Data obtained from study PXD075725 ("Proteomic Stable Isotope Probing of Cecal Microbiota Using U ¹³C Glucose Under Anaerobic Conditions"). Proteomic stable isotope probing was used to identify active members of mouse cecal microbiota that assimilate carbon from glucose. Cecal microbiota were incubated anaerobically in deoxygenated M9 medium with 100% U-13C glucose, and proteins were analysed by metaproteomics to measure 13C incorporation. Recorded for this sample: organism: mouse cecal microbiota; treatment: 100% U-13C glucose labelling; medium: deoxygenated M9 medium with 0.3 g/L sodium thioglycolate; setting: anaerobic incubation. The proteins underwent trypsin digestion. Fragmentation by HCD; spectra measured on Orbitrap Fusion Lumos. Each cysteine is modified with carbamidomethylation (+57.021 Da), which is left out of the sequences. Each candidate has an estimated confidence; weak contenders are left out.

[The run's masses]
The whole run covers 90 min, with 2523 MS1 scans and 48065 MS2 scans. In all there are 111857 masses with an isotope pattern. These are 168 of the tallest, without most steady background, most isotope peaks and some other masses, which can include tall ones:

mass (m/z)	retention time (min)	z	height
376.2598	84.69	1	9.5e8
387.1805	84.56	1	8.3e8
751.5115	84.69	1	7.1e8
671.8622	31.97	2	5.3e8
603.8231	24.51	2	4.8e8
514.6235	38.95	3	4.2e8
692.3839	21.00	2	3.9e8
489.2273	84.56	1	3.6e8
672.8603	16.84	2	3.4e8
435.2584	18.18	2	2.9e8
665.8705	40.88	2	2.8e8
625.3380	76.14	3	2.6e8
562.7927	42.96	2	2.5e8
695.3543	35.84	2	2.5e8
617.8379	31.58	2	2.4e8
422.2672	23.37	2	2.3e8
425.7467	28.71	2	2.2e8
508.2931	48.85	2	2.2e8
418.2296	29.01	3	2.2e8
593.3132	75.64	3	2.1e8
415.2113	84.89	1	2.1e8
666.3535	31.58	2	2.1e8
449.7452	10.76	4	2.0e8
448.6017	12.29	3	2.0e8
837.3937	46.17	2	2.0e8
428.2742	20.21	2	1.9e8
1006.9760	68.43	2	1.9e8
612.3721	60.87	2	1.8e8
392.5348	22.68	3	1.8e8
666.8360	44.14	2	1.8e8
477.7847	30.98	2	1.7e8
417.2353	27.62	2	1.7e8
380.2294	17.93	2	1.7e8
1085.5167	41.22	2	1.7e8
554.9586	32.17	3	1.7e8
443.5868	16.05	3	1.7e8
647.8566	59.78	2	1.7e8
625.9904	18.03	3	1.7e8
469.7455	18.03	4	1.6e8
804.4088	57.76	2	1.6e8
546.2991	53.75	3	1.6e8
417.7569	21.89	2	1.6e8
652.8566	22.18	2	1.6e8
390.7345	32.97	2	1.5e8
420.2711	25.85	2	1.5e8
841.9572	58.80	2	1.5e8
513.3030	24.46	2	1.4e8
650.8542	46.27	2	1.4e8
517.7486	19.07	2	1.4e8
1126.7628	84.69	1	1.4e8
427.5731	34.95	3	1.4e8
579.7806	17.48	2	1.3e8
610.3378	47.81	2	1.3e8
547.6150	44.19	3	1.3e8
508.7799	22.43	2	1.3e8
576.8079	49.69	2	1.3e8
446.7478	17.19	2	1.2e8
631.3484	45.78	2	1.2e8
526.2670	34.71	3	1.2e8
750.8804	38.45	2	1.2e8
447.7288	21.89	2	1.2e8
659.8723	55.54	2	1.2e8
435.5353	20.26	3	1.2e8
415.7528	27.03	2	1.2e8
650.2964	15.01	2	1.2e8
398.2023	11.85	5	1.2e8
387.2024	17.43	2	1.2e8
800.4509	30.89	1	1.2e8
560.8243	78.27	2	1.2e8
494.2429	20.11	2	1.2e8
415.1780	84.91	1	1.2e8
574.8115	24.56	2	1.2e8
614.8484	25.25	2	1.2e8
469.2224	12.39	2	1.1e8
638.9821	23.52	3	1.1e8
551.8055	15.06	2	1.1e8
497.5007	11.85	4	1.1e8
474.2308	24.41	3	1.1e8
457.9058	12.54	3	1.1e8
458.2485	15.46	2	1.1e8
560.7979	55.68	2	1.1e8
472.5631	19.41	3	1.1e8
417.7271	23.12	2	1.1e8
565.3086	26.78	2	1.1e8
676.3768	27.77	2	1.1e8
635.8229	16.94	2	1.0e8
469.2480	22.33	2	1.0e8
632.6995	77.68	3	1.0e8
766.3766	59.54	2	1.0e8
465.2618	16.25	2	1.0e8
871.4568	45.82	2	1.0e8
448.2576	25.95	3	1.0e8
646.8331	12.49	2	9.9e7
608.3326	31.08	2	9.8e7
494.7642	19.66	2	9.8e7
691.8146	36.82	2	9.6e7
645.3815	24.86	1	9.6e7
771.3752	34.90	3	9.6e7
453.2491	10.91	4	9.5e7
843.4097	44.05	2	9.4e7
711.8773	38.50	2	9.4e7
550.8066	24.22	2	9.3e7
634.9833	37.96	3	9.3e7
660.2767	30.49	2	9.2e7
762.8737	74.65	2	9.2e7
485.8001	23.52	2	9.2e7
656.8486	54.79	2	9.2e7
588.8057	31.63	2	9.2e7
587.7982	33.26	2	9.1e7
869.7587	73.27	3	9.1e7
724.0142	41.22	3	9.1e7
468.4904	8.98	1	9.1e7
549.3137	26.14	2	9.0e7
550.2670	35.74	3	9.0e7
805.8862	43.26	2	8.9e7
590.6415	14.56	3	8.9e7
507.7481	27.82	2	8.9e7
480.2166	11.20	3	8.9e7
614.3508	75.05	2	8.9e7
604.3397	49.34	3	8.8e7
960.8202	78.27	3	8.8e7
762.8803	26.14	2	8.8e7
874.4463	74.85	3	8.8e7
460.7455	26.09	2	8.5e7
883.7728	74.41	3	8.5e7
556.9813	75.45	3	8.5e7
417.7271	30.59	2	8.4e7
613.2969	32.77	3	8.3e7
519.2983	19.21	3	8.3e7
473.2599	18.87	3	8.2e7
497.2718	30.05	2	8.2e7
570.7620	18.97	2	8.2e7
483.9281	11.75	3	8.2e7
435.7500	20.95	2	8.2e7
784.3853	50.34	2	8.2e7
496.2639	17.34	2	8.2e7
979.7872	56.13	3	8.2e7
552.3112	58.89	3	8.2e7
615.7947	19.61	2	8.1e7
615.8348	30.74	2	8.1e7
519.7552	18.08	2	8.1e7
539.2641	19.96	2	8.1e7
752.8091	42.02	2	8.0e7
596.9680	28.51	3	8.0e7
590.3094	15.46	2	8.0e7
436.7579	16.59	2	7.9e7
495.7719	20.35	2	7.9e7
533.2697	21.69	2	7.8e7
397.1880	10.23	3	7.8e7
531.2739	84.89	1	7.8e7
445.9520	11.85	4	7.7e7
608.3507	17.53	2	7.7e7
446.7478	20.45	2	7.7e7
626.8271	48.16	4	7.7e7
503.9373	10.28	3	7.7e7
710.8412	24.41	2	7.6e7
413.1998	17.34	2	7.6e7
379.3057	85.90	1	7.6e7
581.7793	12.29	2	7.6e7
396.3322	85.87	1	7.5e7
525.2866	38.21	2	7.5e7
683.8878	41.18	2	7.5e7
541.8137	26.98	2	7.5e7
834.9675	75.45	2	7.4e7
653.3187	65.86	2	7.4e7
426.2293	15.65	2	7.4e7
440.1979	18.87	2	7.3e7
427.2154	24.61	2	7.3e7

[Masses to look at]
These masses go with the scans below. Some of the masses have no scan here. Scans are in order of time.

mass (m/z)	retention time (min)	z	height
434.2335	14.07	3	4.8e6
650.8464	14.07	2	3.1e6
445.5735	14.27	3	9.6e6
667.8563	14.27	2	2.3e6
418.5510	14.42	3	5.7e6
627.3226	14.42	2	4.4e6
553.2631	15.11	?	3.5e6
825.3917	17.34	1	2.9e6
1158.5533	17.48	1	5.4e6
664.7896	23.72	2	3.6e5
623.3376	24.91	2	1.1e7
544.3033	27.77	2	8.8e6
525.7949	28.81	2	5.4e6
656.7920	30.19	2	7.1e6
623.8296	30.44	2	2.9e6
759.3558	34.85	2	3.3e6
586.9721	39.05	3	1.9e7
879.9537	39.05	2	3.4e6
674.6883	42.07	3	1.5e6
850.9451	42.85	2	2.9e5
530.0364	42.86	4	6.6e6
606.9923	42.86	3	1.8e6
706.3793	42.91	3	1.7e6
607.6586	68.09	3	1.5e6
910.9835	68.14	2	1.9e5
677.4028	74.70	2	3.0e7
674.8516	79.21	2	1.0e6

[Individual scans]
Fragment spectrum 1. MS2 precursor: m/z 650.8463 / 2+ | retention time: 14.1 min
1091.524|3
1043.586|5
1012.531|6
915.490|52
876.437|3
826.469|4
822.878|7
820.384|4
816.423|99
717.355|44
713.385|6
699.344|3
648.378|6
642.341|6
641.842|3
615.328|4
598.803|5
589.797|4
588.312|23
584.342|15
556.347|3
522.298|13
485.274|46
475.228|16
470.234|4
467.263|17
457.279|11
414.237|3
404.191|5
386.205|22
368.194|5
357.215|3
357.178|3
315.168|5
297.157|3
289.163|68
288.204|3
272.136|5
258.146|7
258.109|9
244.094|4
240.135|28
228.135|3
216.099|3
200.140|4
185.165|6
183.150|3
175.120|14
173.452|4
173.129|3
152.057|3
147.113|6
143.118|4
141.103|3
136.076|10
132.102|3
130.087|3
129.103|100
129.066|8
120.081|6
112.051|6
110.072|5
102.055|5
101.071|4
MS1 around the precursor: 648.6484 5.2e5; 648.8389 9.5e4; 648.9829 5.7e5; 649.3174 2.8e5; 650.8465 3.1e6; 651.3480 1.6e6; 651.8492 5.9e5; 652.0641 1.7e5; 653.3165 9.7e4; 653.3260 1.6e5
Fragment ions: 175.120 = y1 +R, 289.163 = y2 +N, 404.191 = y3 +D, 475.228 = y4 +A, 588.312 = y5 +I, 717.355 = y6 +E, 816.423 = y7 +V, 915.490 = y8 +V, 1043.586 = y9 +K, 522.298 = y9^2, 615.328 = y11^2 +GE, 129.066 = b2 +AG, 258.109 = b3 +E, 386.205 = b4 +K, 485.274 = b5 +V, 584.342 = b6 +V, 713.385 = b7 +E, 826.469 = b8 +I, 1012.531 = b10 +AD, 272.136 = y2-NH3, 699.344 = y6-H2O, 368.194 = b4-H2O, 467.263 = b5-H2O, 101.071 = a2, 457.279 = a5, 556.347 = a6, 641.842 = precursor-H2O^2, 642.341 = precursor-NH3^2, 240.135 = EK-H2O internal, 258.146 = EK internal, 297.157 = GEK-H2O internal, 315.168 = GEK internal, 357.215 = EKV internal, 414.237 = GEKV internal, 102.055 = Imm-E
Ranked matches: {"AGEKVVEIADNR": "99%"}

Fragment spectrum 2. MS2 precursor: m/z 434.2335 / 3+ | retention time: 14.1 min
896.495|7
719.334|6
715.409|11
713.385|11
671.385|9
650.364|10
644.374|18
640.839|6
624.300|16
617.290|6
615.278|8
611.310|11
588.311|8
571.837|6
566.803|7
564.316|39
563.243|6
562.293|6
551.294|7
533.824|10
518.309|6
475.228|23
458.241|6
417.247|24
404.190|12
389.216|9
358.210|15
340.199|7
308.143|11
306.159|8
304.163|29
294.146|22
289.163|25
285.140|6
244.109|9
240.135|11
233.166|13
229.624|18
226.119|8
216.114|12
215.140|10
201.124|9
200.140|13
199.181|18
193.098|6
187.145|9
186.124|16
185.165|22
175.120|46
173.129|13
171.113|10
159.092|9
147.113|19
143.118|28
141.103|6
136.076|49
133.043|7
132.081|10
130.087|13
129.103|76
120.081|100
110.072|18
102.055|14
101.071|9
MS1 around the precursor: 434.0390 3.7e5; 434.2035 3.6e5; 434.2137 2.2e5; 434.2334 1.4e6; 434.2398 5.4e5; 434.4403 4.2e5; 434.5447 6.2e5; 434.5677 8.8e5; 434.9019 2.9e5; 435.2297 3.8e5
The same neutral mass as scan 1, at another charge and at about the same time. The peaks in common include scan 1's b7, y1, y2, y3, y4 and y5.
Fragment ions: 175.120 = y1 +R, 289.163 = y2 +N, 404.190 = y3 +D, 475.228 = y4 +A, 588.311 = y5 +I, 713.385 = b7, 101.071 = a2, 102.055 = Imm-E
Ranked matches: {"AGEKVVEIADNR": "90%"}

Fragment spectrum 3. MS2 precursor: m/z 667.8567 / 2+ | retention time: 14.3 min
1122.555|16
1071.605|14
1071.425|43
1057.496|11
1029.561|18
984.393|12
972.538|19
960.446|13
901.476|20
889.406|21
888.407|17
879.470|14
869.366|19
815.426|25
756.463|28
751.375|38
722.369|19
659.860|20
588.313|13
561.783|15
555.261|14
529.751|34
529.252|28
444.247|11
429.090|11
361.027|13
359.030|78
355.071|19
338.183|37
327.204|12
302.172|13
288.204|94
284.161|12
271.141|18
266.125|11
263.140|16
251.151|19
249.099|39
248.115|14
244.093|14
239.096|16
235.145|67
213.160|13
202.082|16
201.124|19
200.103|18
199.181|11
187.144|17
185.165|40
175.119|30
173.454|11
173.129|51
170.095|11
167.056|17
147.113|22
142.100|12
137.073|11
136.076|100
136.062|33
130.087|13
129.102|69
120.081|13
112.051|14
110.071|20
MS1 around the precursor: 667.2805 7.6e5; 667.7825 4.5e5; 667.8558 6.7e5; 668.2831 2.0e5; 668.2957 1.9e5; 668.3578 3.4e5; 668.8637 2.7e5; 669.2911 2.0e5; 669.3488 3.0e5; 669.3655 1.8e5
Fragment ions: 175.119 = y1 +R, 288.204 = y2 +I, 588.313 = y5 +NAD, 751.375 = y6 +Y, 879.470 = y7 +K, 1122.555 = y9 +NE, 561.783 = y9^2, 213.160 = b2 +VI, 327.204 = b3 +N, 284.161 = b5-NH3^2, 185.165 = a2, 136.076 = Imm-Y
Ranked matches: {"VINEKYNADIR": "99%"}

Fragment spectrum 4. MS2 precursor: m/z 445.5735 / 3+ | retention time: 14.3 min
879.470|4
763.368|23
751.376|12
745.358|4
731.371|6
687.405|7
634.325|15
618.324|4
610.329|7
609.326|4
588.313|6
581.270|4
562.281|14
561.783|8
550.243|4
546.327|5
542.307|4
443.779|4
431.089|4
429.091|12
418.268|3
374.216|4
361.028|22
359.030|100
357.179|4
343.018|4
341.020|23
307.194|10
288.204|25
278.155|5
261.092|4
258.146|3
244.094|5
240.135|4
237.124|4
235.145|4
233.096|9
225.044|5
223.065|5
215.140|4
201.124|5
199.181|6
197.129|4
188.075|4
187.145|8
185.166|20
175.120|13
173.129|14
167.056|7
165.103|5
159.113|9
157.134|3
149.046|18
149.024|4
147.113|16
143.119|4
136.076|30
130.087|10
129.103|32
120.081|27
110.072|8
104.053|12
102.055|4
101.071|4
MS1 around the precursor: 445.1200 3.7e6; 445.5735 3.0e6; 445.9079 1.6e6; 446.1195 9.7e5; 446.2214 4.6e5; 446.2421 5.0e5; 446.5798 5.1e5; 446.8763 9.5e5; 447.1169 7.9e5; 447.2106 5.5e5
Same neutral mass as scan 3, in a different charge state and at about the same time. Recurring here: scan 3's y1, y2, y5, y6, y7 and y9^2.
Fragment ions: 175.120 = y1 +R, 288.204 = y2 +I, 588.313 = y5 +NAD, 751.376 = y6 +Y, 879.470 = y7 +K, 561.783 = y9^2 +NE, 618.324 = y10^2 +I, 609.326 = y10-H2O^2, 185.166 = a2, 102.055 = Imm-E, 136.076 = Imm-Y
Ranked matches: {"VINEKYNADIR": "99%"}

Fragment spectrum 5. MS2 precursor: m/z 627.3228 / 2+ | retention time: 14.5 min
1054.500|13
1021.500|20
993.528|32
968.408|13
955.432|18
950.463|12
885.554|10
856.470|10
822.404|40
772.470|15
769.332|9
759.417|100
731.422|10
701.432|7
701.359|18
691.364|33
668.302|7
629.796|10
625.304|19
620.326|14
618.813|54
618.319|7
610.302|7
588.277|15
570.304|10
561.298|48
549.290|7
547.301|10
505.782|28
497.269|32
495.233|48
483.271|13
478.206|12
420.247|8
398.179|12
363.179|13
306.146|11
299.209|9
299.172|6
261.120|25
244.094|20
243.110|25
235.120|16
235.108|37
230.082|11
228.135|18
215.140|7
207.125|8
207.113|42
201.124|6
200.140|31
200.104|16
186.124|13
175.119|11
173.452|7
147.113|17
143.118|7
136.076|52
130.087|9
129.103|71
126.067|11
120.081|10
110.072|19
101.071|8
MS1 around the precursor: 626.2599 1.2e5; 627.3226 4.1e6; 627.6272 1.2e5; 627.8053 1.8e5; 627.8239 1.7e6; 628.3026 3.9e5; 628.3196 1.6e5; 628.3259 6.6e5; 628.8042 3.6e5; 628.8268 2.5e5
Fragment ions: 261.120 = y2 +QN, 398.179 = y3 +H, 495.233 = y4 +P, 759.417 = b6, 856.470 = b7 +P, 993.528 = b8 +H, 497.269 = b8^2, 561.298 = b9^2 +Q, 243.110 = y2-H2O, 244.094 = y2-NH3, 478.206 = y4-NH3, 731.422 = a6, 618.319 = precursor-H2O^2, 618.813 = precursor-NH3^2, 363.179 = PHQ internal, 101.071 = Imm-Q, 110.072 = Imm-H, 120.081 = Imm-F
Ranked matches: {"RFINVEPHQN": "99%"}

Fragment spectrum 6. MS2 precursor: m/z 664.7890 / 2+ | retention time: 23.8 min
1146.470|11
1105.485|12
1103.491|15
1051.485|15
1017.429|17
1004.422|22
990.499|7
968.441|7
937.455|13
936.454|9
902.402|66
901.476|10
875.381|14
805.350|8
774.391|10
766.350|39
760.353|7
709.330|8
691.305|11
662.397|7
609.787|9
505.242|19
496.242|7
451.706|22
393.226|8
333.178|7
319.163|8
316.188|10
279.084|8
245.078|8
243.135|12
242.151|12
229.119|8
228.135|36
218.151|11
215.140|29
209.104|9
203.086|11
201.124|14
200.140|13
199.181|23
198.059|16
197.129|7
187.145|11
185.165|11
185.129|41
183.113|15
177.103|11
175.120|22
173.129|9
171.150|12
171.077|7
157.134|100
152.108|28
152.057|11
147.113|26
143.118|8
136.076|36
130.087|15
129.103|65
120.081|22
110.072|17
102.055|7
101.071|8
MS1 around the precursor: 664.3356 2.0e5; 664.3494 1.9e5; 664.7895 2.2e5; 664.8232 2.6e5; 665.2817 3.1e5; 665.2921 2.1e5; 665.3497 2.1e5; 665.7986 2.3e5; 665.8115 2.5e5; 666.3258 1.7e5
Fragment ions: 175.120 = y1 +R, 393.226 = y3 +FA, 709.330 = y7, 766.350 = y8 +G, 936.454 = y10 +GI, 279.084 = b2 +M(+15.99)M, 120.081 = Imm-F
Ranked matches: {"M(+15.99)MNGIGGSGDFAR": "55%", "MM(+15.99)NGIGGSGDFAR": "35%"}
These differ only in where the modification sits.

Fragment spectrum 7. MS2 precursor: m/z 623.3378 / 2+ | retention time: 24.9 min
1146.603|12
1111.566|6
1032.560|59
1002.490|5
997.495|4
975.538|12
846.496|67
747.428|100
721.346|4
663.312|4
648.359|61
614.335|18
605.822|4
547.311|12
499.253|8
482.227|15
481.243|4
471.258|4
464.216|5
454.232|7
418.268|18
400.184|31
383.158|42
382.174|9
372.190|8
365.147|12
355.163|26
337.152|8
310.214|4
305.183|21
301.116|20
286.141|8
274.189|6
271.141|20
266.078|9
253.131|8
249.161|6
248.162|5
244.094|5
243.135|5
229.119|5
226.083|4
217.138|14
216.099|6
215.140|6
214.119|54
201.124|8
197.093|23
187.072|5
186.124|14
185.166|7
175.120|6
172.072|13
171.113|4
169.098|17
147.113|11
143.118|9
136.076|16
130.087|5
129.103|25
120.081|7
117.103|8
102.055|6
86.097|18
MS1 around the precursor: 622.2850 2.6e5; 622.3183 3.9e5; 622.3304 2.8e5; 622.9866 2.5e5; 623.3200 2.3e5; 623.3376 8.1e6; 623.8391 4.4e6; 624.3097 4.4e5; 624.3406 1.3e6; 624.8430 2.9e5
Fragment ions: 147.113 = y1 +K, 248.162 = y2 +T, 305.183 = y3 +G, 418.268 = y4 +L, 547.311 = y5 +E, 648.359 = y6 +T, 747.428 = y7 +V, 846.496 = y8 +V, 975.538 = y9 +E, 1032.560 = y10 +G, 1146.603 = y11 +N, 214.119 = b2 +VN, 271.141 = b3 +G, 400.184 = b4 +E, 499.253 = b5 +V, 129.103 = y1-H2O, 130.087 = y1-NH3, 197.093 = b2-NH3, 253.131 = b3-H2O, 382.174 = b4-H2O, 383.158 = b4-NH3, 481.243 = b5-H2O, 482.227 = b5-NH3, 186.124 = a2, 372.190 = a4, 471.258 = a5, 614.335 = precursor-H2O^2, 143.118 = LG-CO internal, 171.113 = LG internal, 172.072 = NG internal, 187.072 = GE internal, 201.124 = VT internal, 215.140 = EL-CO internal, 229.119 = EV internal, 243.135 = EL internal, 286.141 = GEV internal, 301.116 = NGE internal, 86.097 = Imm-L/I, 102.055 = Imm-E
Ranked matches: {"VNGEVVTELGTK": "99%"}

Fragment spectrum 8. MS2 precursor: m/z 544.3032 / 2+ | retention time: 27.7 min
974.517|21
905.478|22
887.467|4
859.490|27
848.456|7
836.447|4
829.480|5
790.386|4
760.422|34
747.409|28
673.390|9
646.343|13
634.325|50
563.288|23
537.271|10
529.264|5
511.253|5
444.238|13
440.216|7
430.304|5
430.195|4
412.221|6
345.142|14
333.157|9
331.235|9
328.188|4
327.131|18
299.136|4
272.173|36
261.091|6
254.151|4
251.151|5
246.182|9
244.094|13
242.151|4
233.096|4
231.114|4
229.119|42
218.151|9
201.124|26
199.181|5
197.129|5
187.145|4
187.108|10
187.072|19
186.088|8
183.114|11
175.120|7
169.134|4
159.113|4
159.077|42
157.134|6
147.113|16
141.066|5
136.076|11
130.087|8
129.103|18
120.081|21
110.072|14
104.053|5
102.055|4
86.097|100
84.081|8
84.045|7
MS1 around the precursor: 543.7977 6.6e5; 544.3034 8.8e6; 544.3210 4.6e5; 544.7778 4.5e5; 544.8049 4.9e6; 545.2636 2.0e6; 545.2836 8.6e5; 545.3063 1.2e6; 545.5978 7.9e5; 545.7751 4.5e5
Fragment ions: 147.113 = y1 +K, 218.151 = y2 +A, 331.235 = y3 +L, 430.304 = y4 +V, 673.390 = y6 +NE, 760.422 = y7 +S, 859.490 = y8 +V, 974.517 = y9 +D, 229.119 = b2 +ID, 328.188 = b3 +V, 529.264 = b5 +SN, 129.103 = y1-H2O, 130.087 = y1-NH3, 511.253 = b5-H2O, 201.124 = a2, 430.195 = VSNE internal, 84.045 = Imm-E-H2O, 84.081 = Imm-K-NH3, 86.097 = Imm-L/I, 102.055 = Imm-E
Ranked matches: {"IDVSNEVLAK": "99%"}

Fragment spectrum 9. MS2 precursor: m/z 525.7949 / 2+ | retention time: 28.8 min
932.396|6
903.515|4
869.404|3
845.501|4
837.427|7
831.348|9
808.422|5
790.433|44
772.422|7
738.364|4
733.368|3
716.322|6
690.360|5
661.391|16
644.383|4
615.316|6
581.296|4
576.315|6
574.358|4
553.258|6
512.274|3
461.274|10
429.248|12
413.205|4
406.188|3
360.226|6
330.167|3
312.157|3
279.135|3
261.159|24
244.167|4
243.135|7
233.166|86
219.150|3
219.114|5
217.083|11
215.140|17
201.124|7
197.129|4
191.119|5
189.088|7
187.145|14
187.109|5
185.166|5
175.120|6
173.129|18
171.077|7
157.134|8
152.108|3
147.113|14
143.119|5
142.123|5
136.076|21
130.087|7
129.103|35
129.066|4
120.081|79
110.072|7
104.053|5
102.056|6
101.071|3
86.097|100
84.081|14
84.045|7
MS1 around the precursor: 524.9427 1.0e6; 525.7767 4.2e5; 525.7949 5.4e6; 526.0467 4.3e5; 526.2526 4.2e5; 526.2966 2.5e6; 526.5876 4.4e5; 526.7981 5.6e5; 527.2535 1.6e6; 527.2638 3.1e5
Fragment ions: 147.113 = y1 +K, 360.226 = y3 +VN, 461.274 = y4 +T, 574.358 = y5 +I, 661.391 = y6 +S, 903.515 = y8 +IE, 261.159 = b2 +FI, 790.433 = b7, 129.103 = y1-H2O, 130.087 = y1-NH3, 772.422 = b7-H2O, 233.166 = a2, 173.129 = SI-CO internal, 187.145 = IT-CO internal, 189.088 = ES-CO internal, 197.129 = IT-H2O internal, 201.124 = SI internal, 215.140 = IT internal, 217.083 = ES internal, 243.135 = IE internal, 312.157 = IES-H2O internal, 330.167 = IES internal, 84.045 = Imm-E-H2O, 84.081 = Imm-K-NH3, 86.097 = Imm-L/I, 102.056 = Imm-E, 120.081 = Imm-F
Ranked matches: {"FIESITVNK": "99%"}

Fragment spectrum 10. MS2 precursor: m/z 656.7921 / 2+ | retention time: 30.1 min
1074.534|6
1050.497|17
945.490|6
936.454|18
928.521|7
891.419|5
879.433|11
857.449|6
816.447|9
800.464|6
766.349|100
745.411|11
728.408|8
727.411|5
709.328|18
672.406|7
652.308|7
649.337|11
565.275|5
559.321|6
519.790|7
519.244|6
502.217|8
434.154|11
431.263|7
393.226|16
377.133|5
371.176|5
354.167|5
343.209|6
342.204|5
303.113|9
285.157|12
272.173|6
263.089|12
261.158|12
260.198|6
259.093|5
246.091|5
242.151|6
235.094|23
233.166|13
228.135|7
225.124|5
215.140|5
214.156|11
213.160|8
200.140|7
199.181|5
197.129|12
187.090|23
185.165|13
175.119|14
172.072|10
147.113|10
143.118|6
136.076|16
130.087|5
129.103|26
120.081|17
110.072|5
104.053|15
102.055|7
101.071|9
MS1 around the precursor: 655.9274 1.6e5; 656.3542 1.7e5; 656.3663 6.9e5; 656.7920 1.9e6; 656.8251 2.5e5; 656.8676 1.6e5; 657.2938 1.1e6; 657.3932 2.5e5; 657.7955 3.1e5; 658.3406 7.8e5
Fragment ions: 175.119 = y1 +R, 393.226 = y3 +FA, 565.275 = y5 +GD, 652.308 = y6 +S, 709.328 = y7 +G, 766.349 = y8 +G, 879.433 = y9 +I, 936.454 = y10 +G, 1050.497 = y11 +N, 263.089 = b2 +MM, 377.133 = b3 +N, 434.154 = b4 +G, 235.094 = a2, 172.072 = NG internal, 228.135 = GIG internal, 246.091 = MN internal, 285.157 = NGI internal, 303.113 = MNG internal, 104.053 = Imm-M, 120.081 = Imm-F
Ranked matches: {"MMNGIGGSGDFAR": "99%"}

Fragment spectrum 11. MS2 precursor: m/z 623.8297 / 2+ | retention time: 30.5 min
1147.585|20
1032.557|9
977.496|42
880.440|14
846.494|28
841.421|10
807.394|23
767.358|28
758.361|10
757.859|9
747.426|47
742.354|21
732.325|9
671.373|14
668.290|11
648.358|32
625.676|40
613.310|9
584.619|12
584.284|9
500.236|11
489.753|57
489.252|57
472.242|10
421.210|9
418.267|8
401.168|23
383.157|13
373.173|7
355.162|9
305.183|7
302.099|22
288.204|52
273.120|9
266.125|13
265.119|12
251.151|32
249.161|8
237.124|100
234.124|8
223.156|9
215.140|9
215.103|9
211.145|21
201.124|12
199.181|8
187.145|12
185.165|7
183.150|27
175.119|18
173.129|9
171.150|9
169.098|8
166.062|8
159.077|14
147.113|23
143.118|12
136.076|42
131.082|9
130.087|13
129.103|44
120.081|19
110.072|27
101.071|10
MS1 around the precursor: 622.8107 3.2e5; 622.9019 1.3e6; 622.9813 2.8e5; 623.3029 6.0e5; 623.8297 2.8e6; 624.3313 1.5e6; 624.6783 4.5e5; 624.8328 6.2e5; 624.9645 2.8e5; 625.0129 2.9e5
Relative to scan 7, the neutral mass is about 0.98 Da heavier. The peaks in common include that scan's y1, y3, y4, y6, y7, y8 and y10. Moved by the same mass: scan 7's b2 to 215.103, b4 to 401.168, b5 to 500.236, y11 to 1147.585.
Fragment ions: 147.113 = y1 +K, 305.183 = y3 +GT, 418.267 = y4 +L, 648.358 = y6 +TE, 747.426 = y7 +V, 846.494 = y8 +V, 1032.557 = y10 +GE, 1147.585 = y11 +N(+0.98), 215.103 = b2 +VN(+0.98), 401.168 = b4 +GE, 500.236 = b5 +V, 129.103 = y1-H2O, 130.087 = y1-NH3, 383.157 = b4-H2O, 373.173 = a4, 472.242 = a5
Ranked matches: {"VN(+0.98)GEVVTELGTK": "99%"}

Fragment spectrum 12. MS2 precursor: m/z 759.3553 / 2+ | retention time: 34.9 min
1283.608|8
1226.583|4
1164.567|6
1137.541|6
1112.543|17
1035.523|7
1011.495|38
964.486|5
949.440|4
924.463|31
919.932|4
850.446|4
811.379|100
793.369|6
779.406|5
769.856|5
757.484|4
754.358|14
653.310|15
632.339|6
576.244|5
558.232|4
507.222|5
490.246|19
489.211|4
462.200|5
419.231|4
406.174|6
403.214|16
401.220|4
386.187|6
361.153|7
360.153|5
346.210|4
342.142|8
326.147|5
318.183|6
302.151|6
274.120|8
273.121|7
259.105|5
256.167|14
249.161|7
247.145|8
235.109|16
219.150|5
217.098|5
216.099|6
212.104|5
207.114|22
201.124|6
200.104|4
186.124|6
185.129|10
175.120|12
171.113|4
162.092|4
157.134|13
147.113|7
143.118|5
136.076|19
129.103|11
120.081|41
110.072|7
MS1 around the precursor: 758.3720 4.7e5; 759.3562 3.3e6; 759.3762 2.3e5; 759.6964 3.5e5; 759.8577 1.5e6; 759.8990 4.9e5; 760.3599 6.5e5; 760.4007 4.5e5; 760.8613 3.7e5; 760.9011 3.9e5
Fragment ions: 175.120 = y1 +R, 403.214 = y3 +PM, 490.246 = y4 +S, 653.310 = y5 +Y, 754.358 = y6 +T, 811.379 = y7 +G, 924.463 = y8 +I, 1011.495 = y9 +S, 1112.543 = y10 +T, 1226.583 = y11 +N, 1283.608 = y12 +G, 235.109 = b2 +FS, 406.174 = b4 +GN, 507.222 = b5 +T, 386.187 = y3-NH3, 793.369 = y7-H2O, 217.098 = b2-H2O, 274.120 = b3-H2O, 489.211 = b5-H2O, 576.244 = b6-H2O, 207.114 = a2, 143.118 = IG-CO internal, 171.113 = IG internal, 201.124 = SI internal, 216.099 = NT internal, 259.105 = SGN internal, 273.121 = GNT internal, 360.153 = SGNT internal, 120.081 = Imm-F, 136.076 = Imm-Y
Ranked matches: {"FSGNTSIGTYSPMR": "99%"}

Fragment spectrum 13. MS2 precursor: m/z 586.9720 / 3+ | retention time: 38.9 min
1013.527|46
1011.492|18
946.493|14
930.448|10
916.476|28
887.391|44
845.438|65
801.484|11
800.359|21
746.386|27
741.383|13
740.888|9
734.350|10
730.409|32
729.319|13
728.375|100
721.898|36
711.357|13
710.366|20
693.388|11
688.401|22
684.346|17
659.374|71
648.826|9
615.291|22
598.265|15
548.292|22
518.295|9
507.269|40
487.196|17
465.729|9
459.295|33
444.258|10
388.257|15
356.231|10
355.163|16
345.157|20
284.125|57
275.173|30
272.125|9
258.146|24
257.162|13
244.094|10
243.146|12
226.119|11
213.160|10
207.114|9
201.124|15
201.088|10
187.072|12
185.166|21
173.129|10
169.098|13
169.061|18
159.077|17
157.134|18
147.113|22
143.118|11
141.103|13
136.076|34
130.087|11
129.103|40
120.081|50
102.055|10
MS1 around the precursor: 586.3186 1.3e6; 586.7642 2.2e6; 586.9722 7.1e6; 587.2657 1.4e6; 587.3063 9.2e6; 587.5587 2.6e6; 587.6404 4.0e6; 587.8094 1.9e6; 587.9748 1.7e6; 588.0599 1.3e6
Fragment ions: 147.113 = y1 +K, 275.173 = y2 +Q, 388.257 = y3 +I, 459.295 = y4 +A, 659.374 = y6 +AE, 730.409 = y7 +A, 845.438 = y8 +D, 916.476 = y9 +A, 1013.527 = y10 +P, 507.269 = y10^2, 187.072 = b2 +EG, 244.094 = b3 +G, 746.386 = b7, 129.103 = y1-H2O, 130.087 = y1-NH3, 257.162 = y2-H2O, 258.146 = y2-NH3, 169.061 = b2-H2O, 487.196 = b5-H2O, 615.291 = b6-H2O, 728.375 = b7-H2O, 1011.492 = b10-H2O, 102.055 = a1, 159.077 = a2, 141.103 = PA-CO internal, 169.098 = PA internal, 201.088 = AE internal, 243.146 = NK internal, 272.125 = AAE internal, 284.125 = PAD internal, 355.163 = PADA internal, 356.231 = NKL internal, 120.081 = Imm-F
Ranked matches: {"EGGFNKLPADAAEAIQK": "99%"}

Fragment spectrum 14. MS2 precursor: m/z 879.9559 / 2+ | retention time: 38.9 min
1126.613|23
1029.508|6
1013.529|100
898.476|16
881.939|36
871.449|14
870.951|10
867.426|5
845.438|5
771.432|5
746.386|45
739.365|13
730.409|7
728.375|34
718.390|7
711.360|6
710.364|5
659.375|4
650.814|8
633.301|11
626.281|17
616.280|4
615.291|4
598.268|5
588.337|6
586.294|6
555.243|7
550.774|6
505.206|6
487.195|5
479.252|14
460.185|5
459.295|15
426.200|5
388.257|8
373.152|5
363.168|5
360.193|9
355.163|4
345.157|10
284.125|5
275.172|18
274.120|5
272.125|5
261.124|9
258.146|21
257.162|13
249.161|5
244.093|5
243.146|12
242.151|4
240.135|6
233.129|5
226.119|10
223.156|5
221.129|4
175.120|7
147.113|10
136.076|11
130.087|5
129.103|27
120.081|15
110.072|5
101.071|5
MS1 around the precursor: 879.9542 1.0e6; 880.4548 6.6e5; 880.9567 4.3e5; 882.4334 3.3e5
Same neutral mass as scan 13, at another charge and at about the same time. The peaks in common include scan 13's y1, y2, y3, y4, y6, y7, y8 and y10.
Fragment ions: 147.113 = y1 +K, 275.172 = y2 +Q, 388.257 = y3 +I, 459.295 = y4 +A, 588.337 = y5 +E, 659.375 = y6 +A, 730.409 = y7 +A, 845.438 = y8 +D, 1013.529 = y10 +PA, 1126.613 = y11 +L, 244.093 = b3 +EGG, 505.206 = b5 +FN, 633.301 = b6 +K, 746.386 = b7 +L, 1029.508 = b10 +PAD, 550.774 = b11^2 +A, 586.294 = b12^2 +A, 650.814 = b13^2 +E, 129.103 = y1-H2O, 130.087 = y1-NH3, 257.162 = y2-H2O, 258.146 = y2-NH3, 373.152 = b4-H2O, 487.195 = b5-H2O, 615.291 = b6-H2O, 616.280 = b6-NH3, 728.375 = b7-H2O, 718.390 = a7, 870.951 = precursor-H2O^2, 871.449 = precursor-NH3^2, 242.151 = IQ internal, 243.146 = NK internal, 272.125 = AAE internal, 284.125 = PAD internal, 355.163 = PADA internal, 426.200 = PADAA internal, 555.243 = PADAAE internal, 101.071 = Imm-Q, 120.081 = Imm-F
Ranked matches: {"EGGFNKLPADAAEAIQK": "99%"}

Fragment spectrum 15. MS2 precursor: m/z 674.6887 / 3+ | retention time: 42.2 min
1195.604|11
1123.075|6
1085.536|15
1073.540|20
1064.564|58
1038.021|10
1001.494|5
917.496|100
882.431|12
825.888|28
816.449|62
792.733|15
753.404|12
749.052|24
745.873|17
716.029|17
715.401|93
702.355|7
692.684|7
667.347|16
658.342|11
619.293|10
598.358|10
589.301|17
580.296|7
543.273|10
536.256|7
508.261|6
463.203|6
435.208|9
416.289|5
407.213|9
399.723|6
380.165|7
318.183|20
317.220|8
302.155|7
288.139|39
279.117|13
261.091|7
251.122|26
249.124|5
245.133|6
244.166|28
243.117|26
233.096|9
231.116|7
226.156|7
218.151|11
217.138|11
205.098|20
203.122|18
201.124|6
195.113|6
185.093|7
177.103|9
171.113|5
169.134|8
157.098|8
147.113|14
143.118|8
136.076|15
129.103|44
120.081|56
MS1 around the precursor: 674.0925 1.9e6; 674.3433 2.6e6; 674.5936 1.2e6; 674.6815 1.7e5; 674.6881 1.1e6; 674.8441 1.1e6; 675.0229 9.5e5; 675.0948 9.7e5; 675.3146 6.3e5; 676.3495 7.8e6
Fragment ions: -
Ranked matches: no peptide assigned

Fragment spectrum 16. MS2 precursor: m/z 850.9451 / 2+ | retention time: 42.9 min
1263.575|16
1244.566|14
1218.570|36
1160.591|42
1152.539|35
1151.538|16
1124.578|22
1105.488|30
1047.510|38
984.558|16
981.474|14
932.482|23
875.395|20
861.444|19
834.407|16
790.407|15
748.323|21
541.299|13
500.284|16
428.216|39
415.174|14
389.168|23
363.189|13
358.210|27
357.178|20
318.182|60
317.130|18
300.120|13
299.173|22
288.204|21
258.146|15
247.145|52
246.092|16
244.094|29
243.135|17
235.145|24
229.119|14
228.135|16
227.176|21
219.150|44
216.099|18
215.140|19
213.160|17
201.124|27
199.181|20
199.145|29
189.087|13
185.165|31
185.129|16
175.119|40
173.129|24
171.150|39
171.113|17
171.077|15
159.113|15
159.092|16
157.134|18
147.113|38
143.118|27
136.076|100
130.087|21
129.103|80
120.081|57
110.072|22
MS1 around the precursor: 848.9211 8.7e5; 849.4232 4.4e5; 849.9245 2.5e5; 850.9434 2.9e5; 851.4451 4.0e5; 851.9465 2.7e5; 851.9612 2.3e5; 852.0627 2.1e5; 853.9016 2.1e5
Fragment ions: 147.113 = y1 +K, 790.407 = y8, 861.444 = y9 +A, 932.482 = y10 +A, 1047.510 = y11 +D, 1160.591 = y12 +L, 185.129 = b2 +LA, 299.173 = b3 +N, 428.216 = b4 +E, 541.299 = b5 +I, 129.103 = y1-H2O, 130.087 = y1-NH3, 157.134 = a2
Ranked matches: {"LANEILDAANNTGASVK": "99%"}

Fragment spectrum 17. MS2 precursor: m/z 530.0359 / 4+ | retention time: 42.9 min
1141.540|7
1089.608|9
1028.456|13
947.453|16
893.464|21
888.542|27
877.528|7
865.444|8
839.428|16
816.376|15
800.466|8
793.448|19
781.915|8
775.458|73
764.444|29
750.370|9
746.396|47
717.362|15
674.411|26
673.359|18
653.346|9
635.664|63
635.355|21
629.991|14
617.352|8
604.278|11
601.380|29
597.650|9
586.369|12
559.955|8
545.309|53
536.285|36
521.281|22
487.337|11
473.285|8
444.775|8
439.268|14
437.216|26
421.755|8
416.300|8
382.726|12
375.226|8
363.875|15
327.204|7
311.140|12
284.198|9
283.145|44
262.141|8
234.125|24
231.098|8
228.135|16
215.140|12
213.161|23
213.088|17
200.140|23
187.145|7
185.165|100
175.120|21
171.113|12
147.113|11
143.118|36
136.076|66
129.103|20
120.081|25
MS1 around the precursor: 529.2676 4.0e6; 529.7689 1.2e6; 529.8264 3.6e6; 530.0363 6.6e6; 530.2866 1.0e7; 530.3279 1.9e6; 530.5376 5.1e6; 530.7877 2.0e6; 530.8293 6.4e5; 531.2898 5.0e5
Fragment ions: 175.120 = y1 +R, 416.300 = y3 +IK, 487.337 = y4 +A, 601.380 = y5 +N, 764.444 = y6 +Y, 382.726 = y6^2, 877.528 = y7 +I, 439.268 = y7^2, 1089.608 = y9 +PD, 545.309 = y9^2, 363.875 = y9^3, 653.346 = y11^2 +SE, 781.915 = y13^2 +KE, 839.428 = y14^2 +D, 559.955 = y14^3, 597.650 = y15^3 +L, 635.664 = y16^3 +N, 673.359 = y17^3 +I, 213.161 = b2 +VI, 327.204 = b3 +N, 200.140 = y3-NH3^2, 750.370 = b13-NH3^2, 185.165 = a2, 213.088 = PD internal, 228.135 = IN internal, 136.076 = Imm-Y
Ranked matches: {"VINLDKESEPDIYNAIKR": "99%"}
Another precursor seems to contribute: YFEELIDK, charge 2, m/z 528.77; its peaks: 147.113 = y1, 262.141 = y2, 311.140 = b2, 375.226 = y3, 617.352 = y5, 746.396 = y6, 893.464 = y7

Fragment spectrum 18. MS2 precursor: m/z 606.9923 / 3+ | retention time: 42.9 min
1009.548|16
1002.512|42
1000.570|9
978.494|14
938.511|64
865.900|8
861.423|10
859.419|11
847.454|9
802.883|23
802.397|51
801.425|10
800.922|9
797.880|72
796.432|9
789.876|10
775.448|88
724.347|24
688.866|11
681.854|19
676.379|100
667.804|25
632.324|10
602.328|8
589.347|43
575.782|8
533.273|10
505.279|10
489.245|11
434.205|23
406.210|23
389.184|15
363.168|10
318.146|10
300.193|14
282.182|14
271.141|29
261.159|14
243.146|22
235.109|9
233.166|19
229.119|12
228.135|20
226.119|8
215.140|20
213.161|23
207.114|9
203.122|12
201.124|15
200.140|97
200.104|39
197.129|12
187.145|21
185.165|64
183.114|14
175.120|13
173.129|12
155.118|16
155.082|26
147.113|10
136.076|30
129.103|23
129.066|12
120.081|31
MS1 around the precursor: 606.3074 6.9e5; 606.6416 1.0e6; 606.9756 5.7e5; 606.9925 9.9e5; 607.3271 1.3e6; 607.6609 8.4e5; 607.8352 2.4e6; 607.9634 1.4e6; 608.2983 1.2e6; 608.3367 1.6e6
Fragment ions: 147.113 = y1 +K, 575.782 = y10^2, 632.324 = y11^2 +L, 688.866 = y12^2 +L, 229.119 = b2 +LD, 129.103 = y1-H2O, 201.124 = a2
Ranked matches: {"LDTLLLSSSCTIDRPK": "90%"}

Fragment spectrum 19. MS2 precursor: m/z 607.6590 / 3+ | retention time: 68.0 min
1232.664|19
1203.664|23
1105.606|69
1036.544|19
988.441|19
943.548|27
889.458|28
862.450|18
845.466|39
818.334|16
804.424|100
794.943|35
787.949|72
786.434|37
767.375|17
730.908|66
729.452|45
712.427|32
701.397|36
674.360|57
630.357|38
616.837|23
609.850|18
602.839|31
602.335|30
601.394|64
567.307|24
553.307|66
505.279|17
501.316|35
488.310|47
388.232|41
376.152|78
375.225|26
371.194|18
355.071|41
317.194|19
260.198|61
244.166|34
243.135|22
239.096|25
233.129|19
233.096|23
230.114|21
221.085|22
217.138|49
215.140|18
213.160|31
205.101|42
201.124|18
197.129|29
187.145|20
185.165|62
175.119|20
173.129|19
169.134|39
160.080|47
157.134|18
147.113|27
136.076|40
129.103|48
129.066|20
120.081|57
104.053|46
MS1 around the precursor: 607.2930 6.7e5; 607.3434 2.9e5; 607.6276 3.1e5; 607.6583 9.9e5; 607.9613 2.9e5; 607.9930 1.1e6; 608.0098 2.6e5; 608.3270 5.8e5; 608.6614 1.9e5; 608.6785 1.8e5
Fragment ions: 147.113 = y1 +K, 244.166 = y2 +P, 505.279 = y4 +NF, 767.375 = y6 +FD, 1105.606 = y9 +PLK, 553.307 = y9^2, 609.850 = y10^2 +I, 730.908 = y12^2 +IE, 794.943 = y13^2 +Q, 845.466 = y14^2 +T, 233.096 = b2 +MT, 129.103 = y1-H2O, 786.434 = y13-NH3^2, 205.101 = a2, 371.194 = QIE internal, 104.053 = Imm-M, 120.081 = Imm-F
Ranked matches: {"MTQIEIPLKFDNFPK": "99%"}

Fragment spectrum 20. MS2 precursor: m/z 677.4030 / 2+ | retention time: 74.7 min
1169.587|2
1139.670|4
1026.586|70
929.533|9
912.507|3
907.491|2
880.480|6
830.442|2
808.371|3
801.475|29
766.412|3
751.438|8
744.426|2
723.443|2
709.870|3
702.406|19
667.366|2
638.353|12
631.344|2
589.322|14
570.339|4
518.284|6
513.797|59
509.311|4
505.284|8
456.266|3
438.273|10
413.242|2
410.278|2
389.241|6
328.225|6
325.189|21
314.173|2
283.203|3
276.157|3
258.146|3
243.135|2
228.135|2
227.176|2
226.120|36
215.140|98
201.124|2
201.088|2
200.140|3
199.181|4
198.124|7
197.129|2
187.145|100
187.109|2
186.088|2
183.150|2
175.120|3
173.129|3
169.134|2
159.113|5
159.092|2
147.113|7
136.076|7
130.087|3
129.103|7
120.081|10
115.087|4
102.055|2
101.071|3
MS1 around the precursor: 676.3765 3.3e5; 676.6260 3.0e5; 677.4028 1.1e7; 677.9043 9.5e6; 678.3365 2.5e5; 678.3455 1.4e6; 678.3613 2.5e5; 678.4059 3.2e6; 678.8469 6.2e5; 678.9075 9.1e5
Fragment ions: 147.113 = y1 +K, 276.157 = y2 +E, 389.241 = y3 +L, 518.284 = y4 +E, 589.322 = y5 +A, 702.406 = y6 +I, 801.475 = y7 +V, 929.533 = y8 +Q, 1026.586 = y9 +P, 513.797 = y9^2, 1139.670 = y10 +I, 570.339 = y10^2, 215.140 = b2 +TL, 328.225 = b3 +I, 129.103 = y1-H2O, 130.087 = y1-NH3, 258.146 = y2-H2O, 912.507 = y8-NH3, 456.266 = y8-H2O^2, 505.284 = y9-NH3^2, 197.129 = b2-H2O, 187.145 = a2, 198.124 = PQ-CO internal, 199.181 = LI-CO internal, 200.140 = QV-CO internal, 201.088 = AE internal, 226.120 = PQ internal, 227.176 = LI internal, 228.135 = QV internal, 243.135 = EL internal, 314.173 = IAE internal, 325.189 = PQV internal, 413.242 = VIAE internal, 438.273 = IPQV internal, 509.311 = PQVIA internal, 638.353 = PQVIAE internal, 101.071 = Imm-Q, 102.055 = Imm-E
Ranked matches: {"TLIPQVIAELEK": "99%"}

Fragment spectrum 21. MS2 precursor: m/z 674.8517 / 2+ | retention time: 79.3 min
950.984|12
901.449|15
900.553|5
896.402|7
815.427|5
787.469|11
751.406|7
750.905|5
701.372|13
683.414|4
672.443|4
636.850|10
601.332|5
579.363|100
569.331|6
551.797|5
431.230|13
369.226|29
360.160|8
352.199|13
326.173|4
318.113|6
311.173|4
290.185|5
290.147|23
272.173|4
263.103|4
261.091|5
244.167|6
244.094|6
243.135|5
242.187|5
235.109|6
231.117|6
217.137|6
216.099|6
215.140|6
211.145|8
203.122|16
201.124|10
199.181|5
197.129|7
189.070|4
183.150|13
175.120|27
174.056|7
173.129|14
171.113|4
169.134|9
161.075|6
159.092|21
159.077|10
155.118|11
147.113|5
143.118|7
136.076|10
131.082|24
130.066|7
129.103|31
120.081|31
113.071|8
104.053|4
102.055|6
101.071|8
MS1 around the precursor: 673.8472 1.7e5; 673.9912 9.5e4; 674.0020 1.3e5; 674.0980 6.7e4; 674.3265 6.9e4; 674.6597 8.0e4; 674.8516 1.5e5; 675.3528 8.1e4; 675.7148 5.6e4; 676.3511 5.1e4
Fragment ions: 175.120 = y1 +R, 672.443 = y6, 787.469 = y7 +D, 900.553 = y8 +L, 189.070 = b2 +GM, 318.113 = b3 +E, 161.075 = a2, 102.055 = Imm-E, 104.053 = Imm-M
Ranked matches: {"GMEMLDALLSLR": "90%"}

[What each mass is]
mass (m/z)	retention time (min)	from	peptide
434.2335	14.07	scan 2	AGEKVVEIADNR
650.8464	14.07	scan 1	AGEKVVEIADNR
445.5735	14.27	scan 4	VINEKYNADIR
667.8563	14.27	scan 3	VINEKYNADIR
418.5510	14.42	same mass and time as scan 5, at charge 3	RFINVEPHQN
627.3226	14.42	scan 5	RFINVEPHQN
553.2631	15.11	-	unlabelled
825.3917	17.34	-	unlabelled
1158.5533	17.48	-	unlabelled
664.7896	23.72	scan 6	M(+15.99)MNGIGGSGDFAR (site uncertain)
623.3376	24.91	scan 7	VNGEVVTELGTK
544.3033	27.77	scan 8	IDVSNEVLAK
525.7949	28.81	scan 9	FIESITVNK
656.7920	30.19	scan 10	MMNGIGGSGDFAR
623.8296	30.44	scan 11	VN(+0.98)GEVVTELGTK
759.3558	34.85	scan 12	FSGNTSIGTYSPMR
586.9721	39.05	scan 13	EGGFNKLPADAAEAIQK
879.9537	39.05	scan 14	EGGFNKLPADAAEAIQK
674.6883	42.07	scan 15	unlabelled
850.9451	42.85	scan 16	LANEILDAANNTGASVK
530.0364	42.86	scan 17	VINLDKESEPDIYNAIKR
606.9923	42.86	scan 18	LDTLLLSSSCTIDRPK
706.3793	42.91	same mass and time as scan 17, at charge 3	VINLDKESEPDIYNAIKR
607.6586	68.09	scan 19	MTQIEIPLKFDNFPK
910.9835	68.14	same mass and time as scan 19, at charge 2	MTQIEIPLKFDNFPK
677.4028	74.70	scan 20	TLIPQVIAELEK
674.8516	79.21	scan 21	GMEMLDALLSLR